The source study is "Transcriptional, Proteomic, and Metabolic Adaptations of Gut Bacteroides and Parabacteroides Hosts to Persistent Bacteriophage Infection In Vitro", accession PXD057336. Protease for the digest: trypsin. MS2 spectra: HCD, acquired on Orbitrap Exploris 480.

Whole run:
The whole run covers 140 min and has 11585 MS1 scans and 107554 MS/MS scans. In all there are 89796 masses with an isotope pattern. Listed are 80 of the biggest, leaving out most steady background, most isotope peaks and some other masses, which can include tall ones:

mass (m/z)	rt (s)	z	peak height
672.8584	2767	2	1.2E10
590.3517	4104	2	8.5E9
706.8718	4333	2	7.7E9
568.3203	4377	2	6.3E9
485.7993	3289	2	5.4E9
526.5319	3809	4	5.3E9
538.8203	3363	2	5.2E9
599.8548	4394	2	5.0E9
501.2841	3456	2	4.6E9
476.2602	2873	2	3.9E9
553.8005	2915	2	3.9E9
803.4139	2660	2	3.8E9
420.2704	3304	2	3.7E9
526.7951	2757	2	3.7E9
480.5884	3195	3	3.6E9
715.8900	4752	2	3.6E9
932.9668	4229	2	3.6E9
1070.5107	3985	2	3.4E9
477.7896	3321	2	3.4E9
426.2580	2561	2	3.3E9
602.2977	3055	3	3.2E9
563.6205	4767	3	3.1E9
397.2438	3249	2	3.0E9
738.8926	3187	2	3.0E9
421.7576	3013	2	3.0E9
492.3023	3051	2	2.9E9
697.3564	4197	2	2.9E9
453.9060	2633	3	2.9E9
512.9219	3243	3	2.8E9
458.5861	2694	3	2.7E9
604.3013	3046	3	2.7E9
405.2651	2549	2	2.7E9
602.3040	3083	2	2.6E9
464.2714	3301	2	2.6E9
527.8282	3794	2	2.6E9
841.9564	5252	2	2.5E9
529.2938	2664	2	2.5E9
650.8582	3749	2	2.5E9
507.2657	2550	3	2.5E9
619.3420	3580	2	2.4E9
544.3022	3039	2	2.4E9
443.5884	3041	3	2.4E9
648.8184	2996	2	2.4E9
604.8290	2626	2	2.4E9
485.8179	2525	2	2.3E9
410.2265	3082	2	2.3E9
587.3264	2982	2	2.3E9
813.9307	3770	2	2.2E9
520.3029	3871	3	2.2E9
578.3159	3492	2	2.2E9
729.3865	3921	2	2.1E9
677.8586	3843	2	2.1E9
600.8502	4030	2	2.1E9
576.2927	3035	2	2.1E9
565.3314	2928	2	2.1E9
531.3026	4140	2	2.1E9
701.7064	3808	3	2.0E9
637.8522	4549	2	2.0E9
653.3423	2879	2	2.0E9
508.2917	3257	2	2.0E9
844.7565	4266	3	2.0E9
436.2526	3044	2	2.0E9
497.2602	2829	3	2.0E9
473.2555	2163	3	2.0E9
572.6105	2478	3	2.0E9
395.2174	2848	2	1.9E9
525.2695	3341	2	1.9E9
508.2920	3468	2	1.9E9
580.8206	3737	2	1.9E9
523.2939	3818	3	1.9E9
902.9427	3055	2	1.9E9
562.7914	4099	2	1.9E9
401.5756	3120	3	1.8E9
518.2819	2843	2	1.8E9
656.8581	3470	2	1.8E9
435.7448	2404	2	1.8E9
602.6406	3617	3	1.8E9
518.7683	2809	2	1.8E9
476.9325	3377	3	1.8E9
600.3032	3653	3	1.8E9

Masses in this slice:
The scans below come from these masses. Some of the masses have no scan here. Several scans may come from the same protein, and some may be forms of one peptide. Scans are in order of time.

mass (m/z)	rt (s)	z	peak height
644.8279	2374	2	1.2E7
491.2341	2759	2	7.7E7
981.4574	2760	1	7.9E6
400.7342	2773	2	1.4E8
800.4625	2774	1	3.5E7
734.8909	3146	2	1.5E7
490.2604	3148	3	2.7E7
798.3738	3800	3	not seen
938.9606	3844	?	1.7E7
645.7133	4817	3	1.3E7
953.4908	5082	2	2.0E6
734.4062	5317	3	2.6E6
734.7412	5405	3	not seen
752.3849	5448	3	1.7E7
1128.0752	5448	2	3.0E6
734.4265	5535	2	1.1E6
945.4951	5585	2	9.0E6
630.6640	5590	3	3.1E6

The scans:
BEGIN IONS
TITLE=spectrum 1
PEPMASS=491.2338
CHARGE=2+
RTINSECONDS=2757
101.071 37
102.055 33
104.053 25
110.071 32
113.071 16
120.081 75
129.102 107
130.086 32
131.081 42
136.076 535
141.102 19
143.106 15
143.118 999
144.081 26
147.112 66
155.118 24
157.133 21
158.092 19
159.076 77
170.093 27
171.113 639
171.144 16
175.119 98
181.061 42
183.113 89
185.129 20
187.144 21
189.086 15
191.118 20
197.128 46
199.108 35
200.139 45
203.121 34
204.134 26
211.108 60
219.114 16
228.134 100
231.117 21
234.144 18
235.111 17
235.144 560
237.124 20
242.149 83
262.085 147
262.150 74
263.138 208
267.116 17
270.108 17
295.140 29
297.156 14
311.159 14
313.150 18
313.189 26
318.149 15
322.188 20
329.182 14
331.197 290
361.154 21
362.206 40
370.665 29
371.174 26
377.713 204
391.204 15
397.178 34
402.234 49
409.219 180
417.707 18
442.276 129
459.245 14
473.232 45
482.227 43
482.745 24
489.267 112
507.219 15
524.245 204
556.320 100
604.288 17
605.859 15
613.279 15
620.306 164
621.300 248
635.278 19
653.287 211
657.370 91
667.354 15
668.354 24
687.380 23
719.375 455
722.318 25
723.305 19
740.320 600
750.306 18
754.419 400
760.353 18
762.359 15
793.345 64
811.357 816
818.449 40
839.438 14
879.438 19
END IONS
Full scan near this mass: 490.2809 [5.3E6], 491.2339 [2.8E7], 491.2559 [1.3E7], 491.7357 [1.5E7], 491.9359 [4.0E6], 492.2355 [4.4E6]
What each peak is: 175.119 is y1 +R | 322.188 is y2 +F | 409.219 is y3 +S | 524.245 is y4 +D | 653.287 is y5 +E | 740.320 is y6 +S | 370.665 is y6++ | 811.357 is y7 +A | 171.113 is b2 +GL | 242.149 is b3 +A | 329.182 is b4 +S | 158.092 is y1-NH3 | 391.204 is y3-H2O | 507.219 is y4-NH3 | 635.278 is y5-H2O | 793.345 is y7-H2O | 397.178 is y7-H2O++ | 143.118 is a2 | 482.227 is prec-H2O++ | 131.081 is int. AS-CO | 157.133 is int. LA-CO | 159.076 is int. AS | 185.129 is int. LA | 102.055 is immonium E | 120.081 is immonium F
Best hit: GLASEDSFR - 99%
From: a variant or close relative of 4-hydroxythreonine-4-phosphate dehydrogenase PdxA (pdxA, A0A415A8P8, Bacteroides intestinalis)
Probable co-eluting peptide: YVVMSAPSK, charge 2, m/z 491.26; its peaks: 147.112 is y1 | 234.144 is y2 | 263.138 is b2 | 331.197 is y3 | 362.206 is b3 | 402.234 is y4 | 489.267 is y5 | 620.306 is y6 | 719.375 is y7 | 818.449 is y8

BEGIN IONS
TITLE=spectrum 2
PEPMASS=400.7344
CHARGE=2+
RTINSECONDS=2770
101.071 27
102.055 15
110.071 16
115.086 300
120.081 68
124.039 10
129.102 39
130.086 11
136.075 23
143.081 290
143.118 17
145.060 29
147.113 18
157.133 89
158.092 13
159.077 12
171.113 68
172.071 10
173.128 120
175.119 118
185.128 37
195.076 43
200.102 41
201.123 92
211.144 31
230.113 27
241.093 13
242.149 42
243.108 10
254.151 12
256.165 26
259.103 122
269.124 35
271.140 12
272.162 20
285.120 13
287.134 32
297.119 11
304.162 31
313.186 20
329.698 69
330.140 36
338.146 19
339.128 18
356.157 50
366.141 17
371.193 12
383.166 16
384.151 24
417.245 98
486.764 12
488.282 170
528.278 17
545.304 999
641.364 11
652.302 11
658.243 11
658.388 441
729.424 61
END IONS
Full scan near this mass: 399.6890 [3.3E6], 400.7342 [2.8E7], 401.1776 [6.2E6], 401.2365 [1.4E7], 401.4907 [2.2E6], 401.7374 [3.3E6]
What each peak is: 175.119 is y1 +R | 304.162 is y2 +E | 417.245 is y3 +L | 488.282 is y4 +A | 545.304 is y5 +G | 658.388 is y6 +L | 329.698 is y6++ | 729.424 is y7 +A | 143.081 is b2 +AA | 256.165 is b3 +L | 313.186 is b4 +G | 158.092 is y1-NH3 | 287.134 is y2-NH3 | 528.278 is y5-NH3 | 641.364 is y6-NH3 | 115.086 is a2 | 143.118 is int. LG-CO | 157.133 is int. AL-CO | 171.113 is int. LG | 185.128 is int. AL | 242.149 is int. ALG | 371.193 is int. GALE | 102.055 is immonium E
Best hit: AALGALER - 99%
From: 4-hydroxythreonine-4-phosphate dehydrogenase PdxA (pdxA, A0A415A8P8, Bacteroides intestinalis)

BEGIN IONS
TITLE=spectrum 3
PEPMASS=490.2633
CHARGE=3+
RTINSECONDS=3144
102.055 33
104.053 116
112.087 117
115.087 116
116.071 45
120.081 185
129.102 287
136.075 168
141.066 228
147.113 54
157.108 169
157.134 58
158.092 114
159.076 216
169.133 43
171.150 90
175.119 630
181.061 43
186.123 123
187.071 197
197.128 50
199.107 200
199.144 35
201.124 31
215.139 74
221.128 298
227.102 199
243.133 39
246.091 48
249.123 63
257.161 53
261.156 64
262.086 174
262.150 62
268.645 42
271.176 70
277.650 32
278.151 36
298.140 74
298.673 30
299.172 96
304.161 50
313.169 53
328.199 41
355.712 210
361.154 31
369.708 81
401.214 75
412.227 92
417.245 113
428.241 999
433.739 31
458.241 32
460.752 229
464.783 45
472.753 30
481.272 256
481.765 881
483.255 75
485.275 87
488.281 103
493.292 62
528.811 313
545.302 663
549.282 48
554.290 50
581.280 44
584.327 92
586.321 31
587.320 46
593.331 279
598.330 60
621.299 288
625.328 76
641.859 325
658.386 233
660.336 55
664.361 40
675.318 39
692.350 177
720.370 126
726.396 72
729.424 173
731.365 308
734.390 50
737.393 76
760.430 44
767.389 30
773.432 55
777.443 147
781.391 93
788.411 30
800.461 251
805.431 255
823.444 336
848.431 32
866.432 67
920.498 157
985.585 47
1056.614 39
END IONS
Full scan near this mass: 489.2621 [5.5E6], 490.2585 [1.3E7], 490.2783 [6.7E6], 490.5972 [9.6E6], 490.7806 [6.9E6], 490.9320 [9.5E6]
Relative to scan 2, the neutral mass is about 668.31 Da heavier. The peaks in common include that scan's y1, y2, y3, y4, y5, y6 and y7.
What each peak is: 175.119 is y1 +R | 304.161 is y2 +E | 417.245 is y3 +L | 488.281 is y4 +A | 545.302 is y5 +G | 658.386 is y6 +L | 729.424 is y7 +A | 800.461 is y8 +A | 464.783 is y9++ +K | 985.585 is y10 +G | 493.292 is y10++ | 1056.614 is y11 +A | 528.811 is y11++ | 593.331 is y12++ +E | 641.859 is y13++ +P | 428.241 is y13+++ | 187.071 is b2 +AD | 157.108 is y1-H2O | 158.092 is y1-NH3 | 584.327 is y12-H2O++ | 159.076 is a2 | 257.161 is int. AGK | 271.176 is int. KAA | 298.140 is int. PEA | 328.199 is int. AGKA | 483.255 is int. PEAGK | 554.290 is int. PEAGKA | 102.055 is immonium E | 112.087 is immonium R-NH3
Best hit: ADPEAGKAALGALER - 99%
From: 4-hydroxythreonine-4-phosphate dehydrogenase PdxA (pdxA, A0A415A8P8, Bacteroides intestinalis)

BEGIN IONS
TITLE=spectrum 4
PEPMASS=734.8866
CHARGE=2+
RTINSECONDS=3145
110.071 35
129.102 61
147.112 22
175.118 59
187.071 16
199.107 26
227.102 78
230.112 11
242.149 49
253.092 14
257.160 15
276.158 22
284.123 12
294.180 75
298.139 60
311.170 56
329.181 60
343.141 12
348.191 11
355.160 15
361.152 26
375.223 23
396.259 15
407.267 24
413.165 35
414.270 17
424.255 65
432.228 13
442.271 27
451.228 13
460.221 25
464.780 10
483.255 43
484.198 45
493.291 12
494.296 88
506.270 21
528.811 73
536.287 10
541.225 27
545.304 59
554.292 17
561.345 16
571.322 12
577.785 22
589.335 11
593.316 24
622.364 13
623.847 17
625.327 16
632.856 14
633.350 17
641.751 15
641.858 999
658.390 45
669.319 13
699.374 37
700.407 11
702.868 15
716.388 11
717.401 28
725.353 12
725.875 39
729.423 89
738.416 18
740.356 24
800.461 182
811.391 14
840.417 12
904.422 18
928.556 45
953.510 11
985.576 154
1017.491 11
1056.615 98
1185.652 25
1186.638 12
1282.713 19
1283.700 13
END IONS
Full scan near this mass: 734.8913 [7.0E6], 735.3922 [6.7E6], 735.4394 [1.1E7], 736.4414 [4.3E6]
Same neutral mass as scan 3, in a different charge state and at about the same time. Recurring here: that scan's y7, y8, y9++, y10, y10++, y11, y11++ and y13++.
What each peak is: 175.118 is y1 +R | 545.304 is y5 | 658.390 is y6 +L | 729.423 is y7 +A | 800.461 is y8 +A | 928.556 is y9 +K | 464.780 is y9++ | 985.576 is y10 +G | 493.291 is y10++ | 1056.615 is y11 +A | 528.811 is y11++ | 1185.652 is y12 +E | 1282.713 is y13 +P | 641.858 is y13++ | 699.374 is y14++ +D | 187.071 is b2 +AD | 284.123 is b3 +P | 413.165 is b4 +E | 484.198 is b5 +A | 541.225 is b6 +G | 669.319 is b7 +K | 740.356 is b8 +A | 811.391 is b9 +A | 632.856 is y13-H2O++ | 633.350 is y13-NH3++ | 199.107 is int. PE-CO | 227.102 is int. PE | 242.149 is int. ALG | 257.160 is int. AGK | 298.139 is int. PEA | 355.160 is int. PEAG | 483.255 is int. PEAGK | 554.292 is int. PEAGKA
Best hit: ADPEAGKAALGALER - 90%
From: 4-hydroxythreonine-4-phosphate dehydrogenase PdxA (pdxA, A0A415A8P8, Bacteroides intestinalis)

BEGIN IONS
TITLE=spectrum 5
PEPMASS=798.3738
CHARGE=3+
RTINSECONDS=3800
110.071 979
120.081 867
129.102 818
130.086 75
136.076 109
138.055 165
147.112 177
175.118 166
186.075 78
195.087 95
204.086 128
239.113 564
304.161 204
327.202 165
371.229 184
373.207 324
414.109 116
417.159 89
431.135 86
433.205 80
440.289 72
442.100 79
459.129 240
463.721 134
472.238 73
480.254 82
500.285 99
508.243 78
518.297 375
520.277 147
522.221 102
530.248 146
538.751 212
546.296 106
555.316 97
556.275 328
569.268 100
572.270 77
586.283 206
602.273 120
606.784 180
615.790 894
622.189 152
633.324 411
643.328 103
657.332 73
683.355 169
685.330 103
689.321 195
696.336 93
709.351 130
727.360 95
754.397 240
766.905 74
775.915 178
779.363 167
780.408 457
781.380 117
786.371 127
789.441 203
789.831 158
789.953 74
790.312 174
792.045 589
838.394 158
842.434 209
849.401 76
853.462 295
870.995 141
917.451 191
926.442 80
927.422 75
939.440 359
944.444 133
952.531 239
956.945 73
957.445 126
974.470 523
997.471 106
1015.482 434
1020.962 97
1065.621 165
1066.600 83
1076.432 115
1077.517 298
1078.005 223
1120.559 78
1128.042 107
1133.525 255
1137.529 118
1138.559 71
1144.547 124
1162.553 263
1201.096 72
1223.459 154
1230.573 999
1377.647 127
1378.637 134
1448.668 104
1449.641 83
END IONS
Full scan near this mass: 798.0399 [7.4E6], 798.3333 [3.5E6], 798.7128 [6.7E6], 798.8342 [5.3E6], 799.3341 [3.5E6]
What each peak is: 175.118 is y1 +R | 304.161 is y2 +E | 433.205 is y3 +E | 546.296 is y4 +I | 709.351 is y5 +Y | 838.394 is y6 +E | 939.440 is y7 +T | 538.751 is y8++ +H | 1133.525 is y9 +G | 1230.573 is y10 +P | 615.790 is y10++ | 1377.647 is y11 +F | 689.321 is y11++ | 1448.668 is y12 +A | 956.945 is y16++ | 1020.962 is y17++ +Q | 1077.517 is y18++ +I | 1128.042 is y19++ +T | 239.113 is b2 +HT | 480.254 is b4 +IQ | 696.336 is b6 +SE | 944.444 is b8 +TF | 1015.482 is b9 +A | 508.243 is b9++ | 1162.553 is b10 +F | 727.360 is b13++ +PGH | 530.248 is y8-NH3++ | 606.784 is y10-H2O++ | 779.363 is b7-H2O | 926.442 is b8-H2O | 927.422 is b8-NH3 | 463.721 is b8-H2O++ | 997.471 is b9-H2O | 1144.547 is b10-H2O | 792.045 is prec-H2O+++ | 195.087 is int. GH | 110.071 is immonium H | 120.081 is immonium F | 136.076 is immonium Y | 957.445 is y16++ isotope
Best hit: HTIQSETFAFPGHTEYIEER picked at isotope +1 - 99%
From: 4-hydroxythreonine-4-phosphate dehydrogenase PdxA (pdxA, A0A415A8P8, Bacteroides intestinalis)

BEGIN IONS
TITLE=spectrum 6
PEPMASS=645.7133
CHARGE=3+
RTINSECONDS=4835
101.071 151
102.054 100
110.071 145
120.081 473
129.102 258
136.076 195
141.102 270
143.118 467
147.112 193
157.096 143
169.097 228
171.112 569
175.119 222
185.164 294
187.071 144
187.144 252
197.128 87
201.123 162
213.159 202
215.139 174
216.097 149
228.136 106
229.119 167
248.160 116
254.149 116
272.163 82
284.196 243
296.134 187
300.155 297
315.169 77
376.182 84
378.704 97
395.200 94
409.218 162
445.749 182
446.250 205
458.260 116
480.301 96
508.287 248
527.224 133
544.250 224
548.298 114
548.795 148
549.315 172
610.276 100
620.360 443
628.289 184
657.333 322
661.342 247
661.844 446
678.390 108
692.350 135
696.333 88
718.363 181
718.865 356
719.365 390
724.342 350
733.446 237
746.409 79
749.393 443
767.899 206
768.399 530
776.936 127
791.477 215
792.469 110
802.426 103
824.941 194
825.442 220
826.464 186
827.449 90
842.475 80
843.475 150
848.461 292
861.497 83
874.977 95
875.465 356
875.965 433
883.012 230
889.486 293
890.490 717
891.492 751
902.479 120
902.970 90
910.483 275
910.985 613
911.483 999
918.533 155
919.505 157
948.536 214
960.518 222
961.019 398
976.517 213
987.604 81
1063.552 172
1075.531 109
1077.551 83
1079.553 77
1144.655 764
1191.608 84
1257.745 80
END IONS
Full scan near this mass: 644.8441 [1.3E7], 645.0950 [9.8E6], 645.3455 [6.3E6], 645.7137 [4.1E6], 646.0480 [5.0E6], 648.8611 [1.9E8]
What each peak is: 147.112 is y1 +K | 248.160 is y2 +T | 620.360 is y6 | 733.446 is y7 +I | 861.497 is y8 +Q | 948.536 is y9 +S | 1144.655 is y11 +PV | 1257.745 is y12 +I | 776.936 is y15++ +TGH | 826.464 is y16++ +V | 883.012 is y17++ +L | 918.533 is y18++ +A | 171.112 is b2 +VA | 284.196 is b3 +L | 678.390 is b7 | 791.477 is b8 +I | 987.604 is b10 +PV | 129.102 is y1-H2O | 143.118 is a2 | 296.134 is int. TGH | 395.200 is int. VTGH | 409.218 is int. TGHI | 101.071 is immonium Q | 110.071 is immonium H
Best hit: VALVTGHIPVSQIASTITK - 99%
From: 4-hydroxythreonine-4-phosphate dehydrogenase PdxA (pdxA, A0A415A8P8, Bacteroides intestinalis)

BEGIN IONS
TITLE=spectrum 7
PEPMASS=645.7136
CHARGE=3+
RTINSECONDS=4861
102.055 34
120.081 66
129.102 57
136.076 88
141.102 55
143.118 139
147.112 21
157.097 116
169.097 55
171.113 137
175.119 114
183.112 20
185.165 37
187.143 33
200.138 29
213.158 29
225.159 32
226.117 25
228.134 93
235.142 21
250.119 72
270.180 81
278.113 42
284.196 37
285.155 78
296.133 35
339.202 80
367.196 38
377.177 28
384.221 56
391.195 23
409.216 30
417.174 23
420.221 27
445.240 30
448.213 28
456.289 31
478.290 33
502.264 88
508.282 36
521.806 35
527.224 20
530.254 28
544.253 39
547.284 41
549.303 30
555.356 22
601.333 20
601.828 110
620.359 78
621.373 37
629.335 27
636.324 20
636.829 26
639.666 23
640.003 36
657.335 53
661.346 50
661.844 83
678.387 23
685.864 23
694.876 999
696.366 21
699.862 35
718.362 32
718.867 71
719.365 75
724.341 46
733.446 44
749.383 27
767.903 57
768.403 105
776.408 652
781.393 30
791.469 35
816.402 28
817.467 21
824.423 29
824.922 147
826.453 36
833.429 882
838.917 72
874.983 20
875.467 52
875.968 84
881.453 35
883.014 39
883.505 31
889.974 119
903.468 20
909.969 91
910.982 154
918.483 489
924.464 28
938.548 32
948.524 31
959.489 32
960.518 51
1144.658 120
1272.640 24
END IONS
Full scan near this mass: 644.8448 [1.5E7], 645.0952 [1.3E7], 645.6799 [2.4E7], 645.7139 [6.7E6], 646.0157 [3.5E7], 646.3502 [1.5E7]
The same precursor as scan 6 and at about the same time. Recurring here: that scan's b7, b8, y1, y6, y7, y9, y11 and y17++.
What each peak is: 147.112 is y1 +K | 620.359 is y6 | 733.446 is y7 +I | 948.524 is y9 +SQ | 1144.658 is y11 +PV | 883.014 is y17++ | 171.113 is b2 +VA | 284.196 is b3 +L | 678.387 is b7 | 791.469 is b8 +I | 129.102 is y1-H2O | 817.467 is y16-H2O++ | 143.118 is a2
Best hit: VALVTGHIPVSQIASTITK - 90%
From: 4-hydroxythreonine-4-phosphate dehydrogenase PdxA (pdxA, A0A415A8P8, Bacteroides intestinalis)
Probable co-eluting peptide: VGLNYVSC(+57.02)SPFRVPIAR, charge 3, m/z 645.68; its peaks: 157.097 is b2 | 175.119 is y1 | 270.180 is b3 | 384.221 is b4 | 456.289 is y4 | 547.284 is b5 | 555.356 is y5

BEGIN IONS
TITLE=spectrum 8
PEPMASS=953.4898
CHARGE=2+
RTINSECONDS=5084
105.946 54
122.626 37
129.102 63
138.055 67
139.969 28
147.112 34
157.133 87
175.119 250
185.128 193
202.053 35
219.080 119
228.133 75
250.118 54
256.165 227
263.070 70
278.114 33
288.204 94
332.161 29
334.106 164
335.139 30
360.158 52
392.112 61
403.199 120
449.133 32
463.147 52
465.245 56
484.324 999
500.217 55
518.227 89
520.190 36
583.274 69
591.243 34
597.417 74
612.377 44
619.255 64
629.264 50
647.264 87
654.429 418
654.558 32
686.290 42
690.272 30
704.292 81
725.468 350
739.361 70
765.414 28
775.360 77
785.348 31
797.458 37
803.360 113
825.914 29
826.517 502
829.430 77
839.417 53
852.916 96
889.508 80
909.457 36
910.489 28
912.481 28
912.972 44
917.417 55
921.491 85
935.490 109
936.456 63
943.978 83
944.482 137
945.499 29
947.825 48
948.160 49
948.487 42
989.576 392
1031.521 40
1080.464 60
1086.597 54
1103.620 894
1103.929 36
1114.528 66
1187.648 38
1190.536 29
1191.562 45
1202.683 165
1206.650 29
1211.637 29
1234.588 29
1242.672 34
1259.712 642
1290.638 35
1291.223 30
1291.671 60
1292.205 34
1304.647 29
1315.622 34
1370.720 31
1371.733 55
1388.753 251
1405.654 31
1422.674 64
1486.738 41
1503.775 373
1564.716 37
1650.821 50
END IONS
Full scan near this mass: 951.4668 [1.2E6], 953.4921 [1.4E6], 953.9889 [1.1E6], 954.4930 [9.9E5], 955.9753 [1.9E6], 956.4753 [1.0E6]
What each peak is: 175.119 is y1 +R | 288.204 is y2 +I | 484.324 is y4 +PV | 654.429 is y6 +GL | 725.468 is y7 +A | 826.517 is y8 +T | 989.576 is y9 +Y | 1103.620 is y10 +N | 1202.683 is y11 +V | 1259.712 is y12 +G | 1388.753 is y13 +E | 1503.775 is y14 +D | 1650.821 is y15 +M(+15.99) | 825.914 is y15++ | 185.128 is b2 +AL | 256.165 is b3 +A | 403.199 is b4 +M(+15.99) | 518.227 is b5 +D | 647.264 is b6 +E | 704.292 is b7 +G | 803.360 is b8 +V | 1080.464 is b10 +NY | 1086.597 is y10-NH3 | 1242.672 is y12-NH3 | 1371.733 is y13-NH3 | 1486.738 is y14-NH3 | 852.916 is y16-NH3++ | 909.457 is y17-NH3++ | 500.217 is b5-H2O | 583.274 is b6-CH4SO | 629.264 is b6-H2O | 739.361 is b8-CH4SO | 785.348 is b8-H2O | 157.133 is a2 | 775.360 is a8 | 921.491 is prec-CH4SO++ | 944.482 is prec-H2O++ | 219.080 is int. AM(+15.99) | 250.118 is int. NY-CO | 263.070 is int. M(+15.99)D | 278.114 is int. NY | 332.161 is int. LAM(+15.99) | 334.106 is int. AM(+15.99)D | 392.112 is int. M(+15.99)DE | 449.133 is int. M(+15.99)DEG | 463.147 is int. AM(+15.99)DE
Best hit: ALAM(+15.99)DEGVNYTAGLPVIR - 99%
From: 4-hydroxythreonine-4-phosphate dehydrogenase PdxA (pdxA, A0A415A8P8, Bacteroides intestinalis)

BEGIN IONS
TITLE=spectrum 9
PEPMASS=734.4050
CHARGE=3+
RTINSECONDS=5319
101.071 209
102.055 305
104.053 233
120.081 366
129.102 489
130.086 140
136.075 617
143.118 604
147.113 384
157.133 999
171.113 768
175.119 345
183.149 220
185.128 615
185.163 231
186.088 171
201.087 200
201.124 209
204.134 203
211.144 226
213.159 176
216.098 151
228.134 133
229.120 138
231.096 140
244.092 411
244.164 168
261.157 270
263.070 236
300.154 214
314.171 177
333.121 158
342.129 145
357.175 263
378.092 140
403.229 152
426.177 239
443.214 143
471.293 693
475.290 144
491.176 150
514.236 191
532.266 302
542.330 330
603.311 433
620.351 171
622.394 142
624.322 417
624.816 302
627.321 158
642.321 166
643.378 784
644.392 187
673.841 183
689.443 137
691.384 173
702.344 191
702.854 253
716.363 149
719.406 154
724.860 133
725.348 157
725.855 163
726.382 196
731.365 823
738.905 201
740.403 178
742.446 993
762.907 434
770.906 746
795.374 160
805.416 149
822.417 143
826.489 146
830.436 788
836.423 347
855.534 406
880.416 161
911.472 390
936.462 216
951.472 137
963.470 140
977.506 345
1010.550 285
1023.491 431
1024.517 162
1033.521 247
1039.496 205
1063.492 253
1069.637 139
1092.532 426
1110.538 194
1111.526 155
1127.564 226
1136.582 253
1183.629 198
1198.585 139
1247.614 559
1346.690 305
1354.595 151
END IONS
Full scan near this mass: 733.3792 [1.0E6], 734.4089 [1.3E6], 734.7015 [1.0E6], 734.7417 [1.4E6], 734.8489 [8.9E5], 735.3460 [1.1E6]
What each peak is: 147.113 is y1 +K | 261.157 is y2 +N | 471.293 is y4 +PI | 542.330 is y5 +A | 643.378 is y6 +T | 742.446 is y7 +V | 855.534 is y8 +I | 185.128 is b2 +AI | 314.171 is b3 +E | 443.214 is b4 +E | 1033.521 is b9 | 1247.614 is b11 +VD | 1346.690 is b12 +V | 673.841 is b12++ | 129.102 is y1-H2O | 130.086 is y1-NH3 | 716.363 is b6-H2O | 157.133 is a2 | 300.154 is int. EGL | 102.055 is immonium E | 136.075 is immonium Y
Best hit: AIEEYKEGLVDVIVTAPINK - 99%
From: 4-hydroxythreonine-4-phosphate dehydrogenase PdxA (pdxA, A0A415A8P8, Bacteroides intestinalis)
Probable co-eluting peptide: NAM(+15.99)LSNMAC(+57.02)SLIK, charge 2, m/z 734.85; its peaks: 186.088 is b2 | 333.121 is b3 | 691.384 is y6 | 822.417 is y7 | 936.462 is y8 | 1023.491 is y9 | 1136.582 is y10

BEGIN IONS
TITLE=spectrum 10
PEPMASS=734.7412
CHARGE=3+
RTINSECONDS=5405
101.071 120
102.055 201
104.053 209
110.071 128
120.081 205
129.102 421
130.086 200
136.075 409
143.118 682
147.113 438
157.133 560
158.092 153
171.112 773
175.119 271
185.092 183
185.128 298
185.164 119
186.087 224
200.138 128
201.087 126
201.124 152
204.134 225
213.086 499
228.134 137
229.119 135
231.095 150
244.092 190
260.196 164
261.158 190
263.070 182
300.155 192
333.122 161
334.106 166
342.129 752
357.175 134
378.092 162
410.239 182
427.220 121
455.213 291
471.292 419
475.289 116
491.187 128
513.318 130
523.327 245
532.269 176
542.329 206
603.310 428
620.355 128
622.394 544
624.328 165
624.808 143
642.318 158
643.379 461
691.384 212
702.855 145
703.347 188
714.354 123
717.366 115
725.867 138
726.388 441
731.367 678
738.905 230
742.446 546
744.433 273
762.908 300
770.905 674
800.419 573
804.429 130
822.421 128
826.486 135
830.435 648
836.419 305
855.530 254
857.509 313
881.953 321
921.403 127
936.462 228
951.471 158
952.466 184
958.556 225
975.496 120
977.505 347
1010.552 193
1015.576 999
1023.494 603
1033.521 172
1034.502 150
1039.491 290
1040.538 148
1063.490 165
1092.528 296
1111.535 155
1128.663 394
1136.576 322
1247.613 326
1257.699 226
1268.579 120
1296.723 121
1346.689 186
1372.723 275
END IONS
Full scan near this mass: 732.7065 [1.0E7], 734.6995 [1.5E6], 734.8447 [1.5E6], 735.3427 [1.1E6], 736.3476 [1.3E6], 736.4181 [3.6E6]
What each peak is: 147.113 is y1 +K | 261.158 is y2 +N | 471.292 is y4 +PI | 542.329 is y5 +A | 643.379 is y6 +T | 742.446 is y7 +V | 855.530 is y8 +I | 185.128 is b2 +AI | 1033.521 is b9 | 1247.613 is b11 +VD | 1346.689 is b12 +V | 129.102 is y1-H2O | 130.086 is y1-NH3 | 157.133 is a2 | 300.155 is int. EGL | 102.055 is immonium E | 136.075 is immonium Y
Best hit: AIEEYKEGLVDVIVTAPINK picked at isotope +1 - 99%
From: 4-hydroxythreonine-4-phosphate dehydrogenase PdxA (pdxA, A0A415A8P8, Bacteroides intestinalis)

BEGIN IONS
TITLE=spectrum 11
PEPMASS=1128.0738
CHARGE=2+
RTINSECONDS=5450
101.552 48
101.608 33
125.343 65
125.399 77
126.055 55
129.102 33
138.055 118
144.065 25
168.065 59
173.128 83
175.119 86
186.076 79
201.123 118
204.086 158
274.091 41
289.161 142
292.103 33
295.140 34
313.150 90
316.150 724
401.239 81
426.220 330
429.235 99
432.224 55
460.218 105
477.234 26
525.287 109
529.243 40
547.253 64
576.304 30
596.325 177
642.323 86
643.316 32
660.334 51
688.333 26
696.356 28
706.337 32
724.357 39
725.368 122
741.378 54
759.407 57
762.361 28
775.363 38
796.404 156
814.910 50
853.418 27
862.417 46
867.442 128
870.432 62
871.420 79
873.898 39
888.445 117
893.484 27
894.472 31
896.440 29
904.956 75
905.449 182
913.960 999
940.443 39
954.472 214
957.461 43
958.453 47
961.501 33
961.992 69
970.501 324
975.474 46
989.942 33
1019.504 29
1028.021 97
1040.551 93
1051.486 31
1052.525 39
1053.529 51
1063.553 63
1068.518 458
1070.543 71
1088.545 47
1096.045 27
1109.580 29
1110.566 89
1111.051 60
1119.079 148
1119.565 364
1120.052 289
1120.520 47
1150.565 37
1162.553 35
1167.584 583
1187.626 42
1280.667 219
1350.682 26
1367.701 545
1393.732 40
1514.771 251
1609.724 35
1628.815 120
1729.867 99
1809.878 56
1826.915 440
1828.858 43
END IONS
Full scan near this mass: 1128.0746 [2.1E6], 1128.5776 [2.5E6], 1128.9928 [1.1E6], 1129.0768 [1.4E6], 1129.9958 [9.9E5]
What each peak is: 175.119 is y1 +R | 289.161 is y2 +N | 426.220 is y3 +H | 525.287 is y4 +V | 596.325 is y5 +A | 725.368 is y6 +E | 796.404 is y7 +A | 867.442 is y8 +A | 954.472 is y9 +S | 1068.518 is y10 +N | 1167.584 is y11 +V | 1280.667 is y12 +I | 1367.701 is y13 +S | 1514.771 is y14 +F | 1628.815 is y15 +N | 814.910 is y15++ | 1729.867 is y16 +T | 1826.915 is y17 +P | 913.960 is y17++ | 970.501 is y18++ +L | 1028.021 is y19++ +D | 201.123 is b2 +SL | 316.150 is b3 +D | 429.235 is b4 +L | 741.378 is b7 +PTN | 888.445 is b8 +F | 975.474 is b9 +S | 1187.626 is b11 +IV | 1051.486 is y10-NH3 | 1150.565 is y11-NH3 | 1350.682 is y13-NH3 | 1809.878 is y17-NH3 | 904.956 is y17-H2O++ | 905.449 is y17-NH3++ | 961.501 is y18-H2O++ | 961.992 is y18-NH3++ | 1019.504 is y19-NH3++ | 724.357 is b7-NH3 | 870.432 is b8-H2O | 871.420 is b8-NH3 | 957.461 is b9-H2O | 958.453 is b9-NH3 | 1070.543 is b10-H2O | 173.128 is a2 | 401.239 is a4 | 1119.565 is prec-NH3++ | 295.140 is int. PTN-H2O | 313.150 is int. PTN | 460.218 is int. PTNF | 547.253 is int. PTNFS | 660.334 is int. PTNFSI
Best hit: SLDLPTNFSIVNSAAEAVHNR - 99%
From: 4-hydroxythreonine-4-phosphate dehydrogenase PdxA (pdxA, A0A415A8P8, Bacteroides intestinalis)

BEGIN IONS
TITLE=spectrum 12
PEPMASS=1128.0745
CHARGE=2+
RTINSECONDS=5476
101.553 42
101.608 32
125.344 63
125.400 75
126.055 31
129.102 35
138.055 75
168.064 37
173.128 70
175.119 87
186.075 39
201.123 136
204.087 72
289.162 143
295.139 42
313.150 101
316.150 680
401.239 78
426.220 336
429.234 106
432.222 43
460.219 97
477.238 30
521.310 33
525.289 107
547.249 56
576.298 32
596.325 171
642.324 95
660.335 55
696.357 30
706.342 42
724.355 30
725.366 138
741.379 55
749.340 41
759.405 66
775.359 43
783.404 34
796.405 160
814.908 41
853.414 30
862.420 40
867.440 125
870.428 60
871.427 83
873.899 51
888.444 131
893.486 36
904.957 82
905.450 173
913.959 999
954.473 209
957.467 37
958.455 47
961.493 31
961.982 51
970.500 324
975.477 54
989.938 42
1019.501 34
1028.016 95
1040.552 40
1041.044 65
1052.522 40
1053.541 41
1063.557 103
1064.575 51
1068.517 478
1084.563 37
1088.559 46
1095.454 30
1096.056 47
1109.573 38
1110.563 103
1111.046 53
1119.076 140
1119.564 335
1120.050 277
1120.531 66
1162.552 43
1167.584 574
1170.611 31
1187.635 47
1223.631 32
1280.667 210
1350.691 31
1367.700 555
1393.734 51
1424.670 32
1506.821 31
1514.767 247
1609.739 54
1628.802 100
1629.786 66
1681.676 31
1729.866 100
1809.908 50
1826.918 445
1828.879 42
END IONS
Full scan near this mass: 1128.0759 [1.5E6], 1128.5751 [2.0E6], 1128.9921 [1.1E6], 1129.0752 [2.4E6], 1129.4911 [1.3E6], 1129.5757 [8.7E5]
Same precursor as scan 11 and at about the same time. The peaks in common include scan 11's y14, y15, y15++, y16, y17, y17++, y18++ and y19++.
What each peak is: 175.119 is y1 +R | 289.162 is y2 +N | 426.220 is y3 +H | 525.289 is y4 +V | 596.325 is y5 +A | 725.366 is y6 +E | 796.405 is y7 +A | 867.440 is y8 +A | 954.473 is y9 +S | 1068.517 is y10 +N | 1167.584 is y11 +V | 1280.667 is y12 +I | 1367.700 is y13 +S | 1514.767 is y14 +F | 1628.802 is y15 +N | 814.908 is y15++ | 1729.866 is y16 +T | 1826.918 is y17 +P | 913.959 is y17++ | 970.500 is y18++ +L | 1028.016 is y19++ +D | 1084.563 is y20++ +L | 201.123 is b2 +SL | 316.150 is b3 +D | 429.234 is b4 +L | 741.379 is b7 +PTN | 888.444 is b8 +F | 975.477 is b9 +S | 1088.559 is b10 +I | 1187.635 is b11 +V | 904.957 is y17-H2O++ | 905.450 is y17-NH3++ | 961.493 is y18-H2O++ | 961.982 is y18-NH3++ | 1019.501 is y19-NH3++ | 724.355 is b7-NH3 | 870.428 is b8-H2O | 957.467 is b9-H2O | 958.455 is b9-NH3 | 1170.611 is b11-NH3 | 173.128 is a2 | 401.239 is a4 | 1119.076 is prec-H2O++ | 1119.564 is prec-NH3++ | 295.139 is int. PTN-H2O | 313.150 is int. PTN | 460.219 is int. PTNF | 547.249 is int. PTNFS | 660.335 is int. PTNFSI
Best hit: SLDLPTNFSIVNSAAEAVHNR - 99%
From: 4-hydroxythreonine-4-phosphate dehydrogenase PdxA (pdxA, A0A415A8P8, Bacteroides intestinalis)

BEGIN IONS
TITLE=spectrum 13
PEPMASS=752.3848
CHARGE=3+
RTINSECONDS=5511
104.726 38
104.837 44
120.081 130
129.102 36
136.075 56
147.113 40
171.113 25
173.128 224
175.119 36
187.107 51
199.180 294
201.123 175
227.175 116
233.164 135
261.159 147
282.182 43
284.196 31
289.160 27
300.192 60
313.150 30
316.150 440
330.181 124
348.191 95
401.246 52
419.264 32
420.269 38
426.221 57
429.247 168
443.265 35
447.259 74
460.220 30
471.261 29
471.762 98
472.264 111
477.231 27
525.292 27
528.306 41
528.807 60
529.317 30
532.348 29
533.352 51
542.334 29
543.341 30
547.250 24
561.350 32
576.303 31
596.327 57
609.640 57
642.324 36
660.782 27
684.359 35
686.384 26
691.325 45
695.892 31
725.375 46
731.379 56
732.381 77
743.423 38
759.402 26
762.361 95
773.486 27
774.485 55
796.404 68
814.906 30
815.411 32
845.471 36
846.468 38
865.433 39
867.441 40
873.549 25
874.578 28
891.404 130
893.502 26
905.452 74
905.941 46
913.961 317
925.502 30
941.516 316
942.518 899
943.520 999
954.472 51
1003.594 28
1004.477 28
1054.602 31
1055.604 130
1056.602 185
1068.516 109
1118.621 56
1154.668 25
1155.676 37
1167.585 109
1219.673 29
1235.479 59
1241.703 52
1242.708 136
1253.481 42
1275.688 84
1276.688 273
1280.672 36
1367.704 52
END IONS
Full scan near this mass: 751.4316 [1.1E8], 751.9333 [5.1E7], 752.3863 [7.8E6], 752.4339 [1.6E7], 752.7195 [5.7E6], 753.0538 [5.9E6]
The same neutral mass as scan 11, in a different charge state. Recurring here: scan 11's y8, y9, y10, y11, y12, y13, y15++ and y17++.
What each peak is: 175.119 is y1 +R | 289.160 is y2 +N | 426.221 is y3 +H | 525.292 is y4 +V | 596.327 is y5 +A | 725.375 is y6 +E | 796.404 is y7 +A | 867.441 is y8 +A | 954.472 is y9 +S | 1068.516 is y10 +N | 1167.585 is y11 +V | 1280.672 is y12 +I | 1367.704 is y13 +S | 684.359 is y13++ | 814.906 is y15++ +NF | 865.433 is y16++ +T | 913.961 is y17++ +P | 201.123 is b2 +SL | 316.150 is b3 +D | 905.452 is y17-NH3++ | 173.128 is a2 | 282.182 is int. SIV-H2O | 300.192 is int. SIV | 313.150 is int. PTN | 460.220 is int. PTNF | 547.250 is int. PTNFS | 120.081 is immonium F | 815.411 is y15++ isotope
Best hit: SLDLPTNFSIVNSAAEAVHNR - 99%
From: 4-hydroxythreonine-4-phosphate dehydrogenase PdxA (pdxA, A0A415A8P8, Bacteroides intestinalis)
Probable co-eluting peptide: FLSVLPLGGNNITR, charge 2, m/z 750.93; its peaks: 261.159 is b2 | 348.191 is b3 | 447.259 is b4 | 731.379 is y7 | 941.516 is y9 | 1054.602 is y10

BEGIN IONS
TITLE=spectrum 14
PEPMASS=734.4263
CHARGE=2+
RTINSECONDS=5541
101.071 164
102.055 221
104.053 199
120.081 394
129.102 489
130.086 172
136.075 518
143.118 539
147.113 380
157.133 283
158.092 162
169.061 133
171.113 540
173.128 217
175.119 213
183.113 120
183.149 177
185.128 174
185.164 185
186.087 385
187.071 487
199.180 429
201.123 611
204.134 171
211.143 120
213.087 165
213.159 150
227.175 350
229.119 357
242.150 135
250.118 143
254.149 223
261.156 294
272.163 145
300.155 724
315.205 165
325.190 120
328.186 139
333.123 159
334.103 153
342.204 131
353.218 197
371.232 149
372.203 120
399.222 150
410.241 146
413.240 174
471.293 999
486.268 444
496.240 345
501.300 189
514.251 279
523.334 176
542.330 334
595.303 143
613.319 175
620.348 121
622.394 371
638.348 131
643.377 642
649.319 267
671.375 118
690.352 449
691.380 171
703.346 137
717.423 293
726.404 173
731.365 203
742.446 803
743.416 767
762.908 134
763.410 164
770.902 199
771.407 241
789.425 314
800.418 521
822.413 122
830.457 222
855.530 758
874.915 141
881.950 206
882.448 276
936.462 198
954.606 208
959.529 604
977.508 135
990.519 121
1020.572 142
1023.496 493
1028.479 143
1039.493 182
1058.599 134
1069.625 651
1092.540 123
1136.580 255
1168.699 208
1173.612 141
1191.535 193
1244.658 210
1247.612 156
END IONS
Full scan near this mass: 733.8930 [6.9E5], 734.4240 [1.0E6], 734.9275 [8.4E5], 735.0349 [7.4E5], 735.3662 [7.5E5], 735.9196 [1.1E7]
Against scan 9, this peptide measures about 733.36 Da lighter. Shared peaks include scan 9's y1, y2, y4, y5, y6, y7 and y8. Moved by the same mass: that scan's b11 to 514.251 (b5 here).
What each peak is: 147.113 is y1 +K | 261.156 is y2 +N | 471.293 is y4 +PI | 542.330 is y5 +A | 643.377 is y6 +T | 742.446 is y7 +V | 855.530 is y8 +I | 954.606 is y9 +V | 1069.625 is y10 +D | 1168.699 is y11 +V | 187.071 is b2 +EG | 300.155 is b3 +L | 399.222 is b4 +V | 514.251 is b5 +D | 613.319 is b6 +V | 726.404 is b7 +I | 129.102 is y1-H2O | 130.086 is y1-NH3 | 169.061 is b2-H2O | 496.240 is b5-H2O | 595.303 is b6-H2O | 102.055 is a1 | 272.163 is a3 | 371.232 is a4 | 325.190 is int. PIN | 328.186 is int. LVD
Best hit: EGLVDVIVTAPINK - 99%
From: 4-hydroxythreonine-4-phosphate dehydrogenase PdxA (pdxA, A0A415A8P8, Bacteroides intestinalis)

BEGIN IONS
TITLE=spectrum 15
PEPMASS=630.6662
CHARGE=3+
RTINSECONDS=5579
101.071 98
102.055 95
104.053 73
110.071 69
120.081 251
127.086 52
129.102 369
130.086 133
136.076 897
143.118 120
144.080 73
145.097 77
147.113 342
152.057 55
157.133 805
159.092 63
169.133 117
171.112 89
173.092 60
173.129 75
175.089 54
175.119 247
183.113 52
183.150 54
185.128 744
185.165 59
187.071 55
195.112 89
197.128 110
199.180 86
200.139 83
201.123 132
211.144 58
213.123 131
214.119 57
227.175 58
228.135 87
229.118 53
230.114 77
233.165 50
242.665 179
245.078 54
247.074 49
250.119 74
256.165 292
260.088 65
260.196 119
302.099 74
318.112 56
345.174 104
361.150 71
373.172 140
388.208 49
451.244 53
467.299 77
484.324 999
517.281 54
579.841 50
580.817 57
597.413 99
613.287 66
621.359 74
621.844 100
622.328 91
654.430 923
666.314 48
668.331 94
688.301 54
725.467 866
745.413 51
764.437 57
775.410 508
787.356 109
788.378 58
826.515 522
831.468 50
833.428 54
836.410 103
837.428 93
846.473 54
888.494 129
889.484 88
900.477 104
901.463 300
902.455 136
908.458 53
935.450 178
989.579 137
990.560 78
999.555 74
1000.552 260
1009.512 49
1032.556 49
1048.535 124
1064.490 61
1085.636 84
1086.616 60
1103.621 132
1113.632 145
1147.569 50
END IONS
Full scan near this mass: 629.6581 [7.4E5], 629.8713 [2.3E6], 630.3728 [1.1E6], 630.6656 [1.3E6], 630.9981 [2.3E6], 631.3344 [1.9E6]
Relative to scan 8, the neutral mass is about 15.99 Da lighter. Recurring here: scan 8's b3, y1, y4, y6, y7, y8, y9 and y10. Shifted by that mass: scan 8's b7 to 688.301.
What each peak is: 175.119 is y1 +R | 484.324 is y4 +PVI | 242.665 is y4++ | 597.413 is y5 +L | 654.430 is y6 +G | 725.467 is y7 +A | 826.515 is y8 +T | 989.579 is y9 +Y | 1103.621 is y10 +N | 185.128 is b2 +AL | 256.165 is b3 +A | 688.301 is b7 | 467.299 is y4-NH3 | 621.359 is y12-H2O++ | 621.844 is y12-NH3++ | 901.463 is y17-NH3++ | 157.133 is a2 | 143.118 is int. GL-CO | 145.097 is int. TA-CO | 169.133 is int. PV-CO | 171.112 is int. GL | 173.092 is int. TA | 183.150 is int. LP-CO | 187.071 is int. EG | 197.128 is int. PV | 211.144 is int. LP | 214.119 is int. VN | 230.114 is int. TAG | 245.078 is int. DE | 247.074 is int. MD | 302.099 is int. DEG | 318.112 is int. AMD | 102.055 is immonium E | 104.053 is immonium M | 136.076 is immonium Y
Best hit: ALAMDEGVNYTAGLPVIR - 99%
From: 4-hydroxythreonine-4-phosphate dehydrogenase PdxA (pdxA, A0A415A8P8, Bacteroides intestinalis)

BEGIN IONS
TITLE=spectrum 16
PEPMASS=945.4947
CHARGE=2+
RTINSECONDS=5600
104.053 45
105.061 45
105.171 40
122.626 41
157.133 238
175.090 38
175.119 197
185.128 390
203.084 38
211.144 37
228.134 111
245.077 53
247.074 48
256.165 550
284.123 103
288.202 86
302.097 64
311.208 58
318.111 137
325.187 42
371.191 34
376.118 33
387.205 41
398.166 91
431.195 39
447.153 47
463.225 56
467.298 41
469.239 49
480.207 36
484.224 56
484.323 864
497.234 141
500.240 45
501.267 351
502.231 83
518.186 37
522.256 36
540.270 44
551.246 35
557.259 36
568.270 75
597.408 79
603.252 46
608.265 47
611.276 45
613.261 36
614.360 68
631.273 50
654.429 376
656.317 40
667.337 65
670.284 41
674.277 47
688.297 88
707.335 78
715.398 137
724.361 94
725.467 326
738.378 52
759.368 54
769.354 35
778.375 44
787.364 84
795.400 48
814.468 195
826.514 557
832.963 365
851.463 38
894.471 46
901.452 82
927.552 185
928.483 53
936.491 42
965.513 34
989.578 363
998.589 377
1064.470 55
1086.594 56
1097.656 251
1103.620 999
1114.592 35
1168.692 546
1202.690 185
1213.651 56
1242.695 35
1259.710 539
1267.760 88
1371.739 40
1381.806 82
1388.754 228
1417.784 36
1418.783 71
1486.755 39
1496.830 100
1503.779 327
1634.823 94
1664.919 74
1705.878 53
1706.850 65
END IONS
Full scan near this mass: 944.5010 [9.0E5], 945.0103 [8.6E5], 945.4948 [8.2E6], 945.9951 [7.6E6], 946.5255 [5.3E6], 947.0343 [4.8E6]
Same neutral mass as scan 15, at another charge and at about the same time. The peaks in common include that scan's y1, y4, y5, y6, y7, y8, y9 and y10.
What each peak is: 175.119 is y1 +R | 288.202 is y2 +I | 484.323 is y4 +PV | 597.408 is y5 +L | 654.429 is y6 +G | 725.467 is y7 +A | 826.514 is y8 +T | 989.578 is y9 +Y | 1103.620 is y10 +N | 1202.690 is y11 +V | 1259.710 is y12 +G | 1388.754 is y13 +E | 1503.779 is y14 +D | 1634.823 is y15 +M | 185.128 is b2 +AL | 256.165 is b3 +A | 387.205 is b4 +M | 502.231 is b5 +D | 631.273 is b6 +E | 688.297 is b7 +G | 787.364 is b8 +V | 1064.470 is b10 +NY | 467.298 is y4-NH3 | 1086.594 is y10-NH3 | 1486.755 is y14-NH3 | 901.452 is y17-NH3++ | 484.224 is b5-H2O | 613.261 is b6-H2O | 670.284 is b7-H2O | 769.354 is b8-H2O | 157.133 is a2 | 759.368 is a8 | 936.491 is prec-H2O++ | 175.090 is int. AM-CO | 203.084 is int. AM | 211.144 is int. LP | 245.077 is int. DE | 247.074 is int. MD | 302.097 is int. DEG | 318.111 is int. AMD | 376.118 is int. MDE | 431.195 is int. LAMD | 447.153 is int. AMDE | 104.053 is immonium M
Best hit: ALAMDEGVNYTAGLPVIR - 99%
From: 4-hydroxythreonine-4-phosphate dehydrogenase PdxA (pdxA, A0A415A8P8, Bacteroides intestinalis)

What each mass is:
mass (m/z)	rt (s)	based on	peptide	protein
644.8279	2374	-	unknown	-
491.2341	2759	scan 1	GLASEDSFR	a variant or close relative of pdxA
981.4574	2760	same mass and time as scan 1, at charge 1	GLASEDSFR	a variant or close relative of pdxA
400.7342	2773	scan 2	AALGALER	pdxA
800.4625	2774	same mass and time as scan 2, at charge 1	AALGALER	pdxA
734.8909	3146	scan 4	ADPEAGKAALGALER	pdxA
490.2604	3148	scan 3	ADPEAGKAALGALER	pdxA
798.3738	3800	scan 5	HTIQSETFAFPGHTEYIEER picked at isotope +1	pdxA
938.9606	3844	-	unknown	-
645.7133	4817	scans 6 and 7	VALVTGHIPVSQIASTITK	pdxA
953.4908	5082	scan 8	ALAM(+15.99)DEGVNYTAGLPVIR	pdxA
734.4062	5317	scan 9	AIEEYKEGLVDVIVTAPINK	pdxA
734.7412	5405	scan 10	AIEEYKEGLVDVIVTAPINK picked at isotope +1	pdxA
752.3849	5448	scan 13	SLDLPTNFSIVNSAAEAVHNR	pdxA
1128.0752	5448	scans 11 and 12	SLDLPTNFSIVNSAAEAVHNR	pdxA
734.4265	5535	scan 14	EGLVDVIVTAPINK	pdxA
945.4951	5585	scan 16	ALAMDEGVNYTAGLPVIR	pdxA
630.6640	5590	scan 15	ALAMDEGVNYTAGLPVIR	pdxA

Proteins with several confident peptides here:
- Scans 1, 2, 3, 4, 5, 6, 7, 8, 9, 10, 11, 12, 13, 14, 15 and 16: 9 peptides of 4-hydroxythreonine-4-phosphate dehydrogenase PdxA (pdxA, A0A415A8P8, Bacteroides intestinalis) or of its close relatives.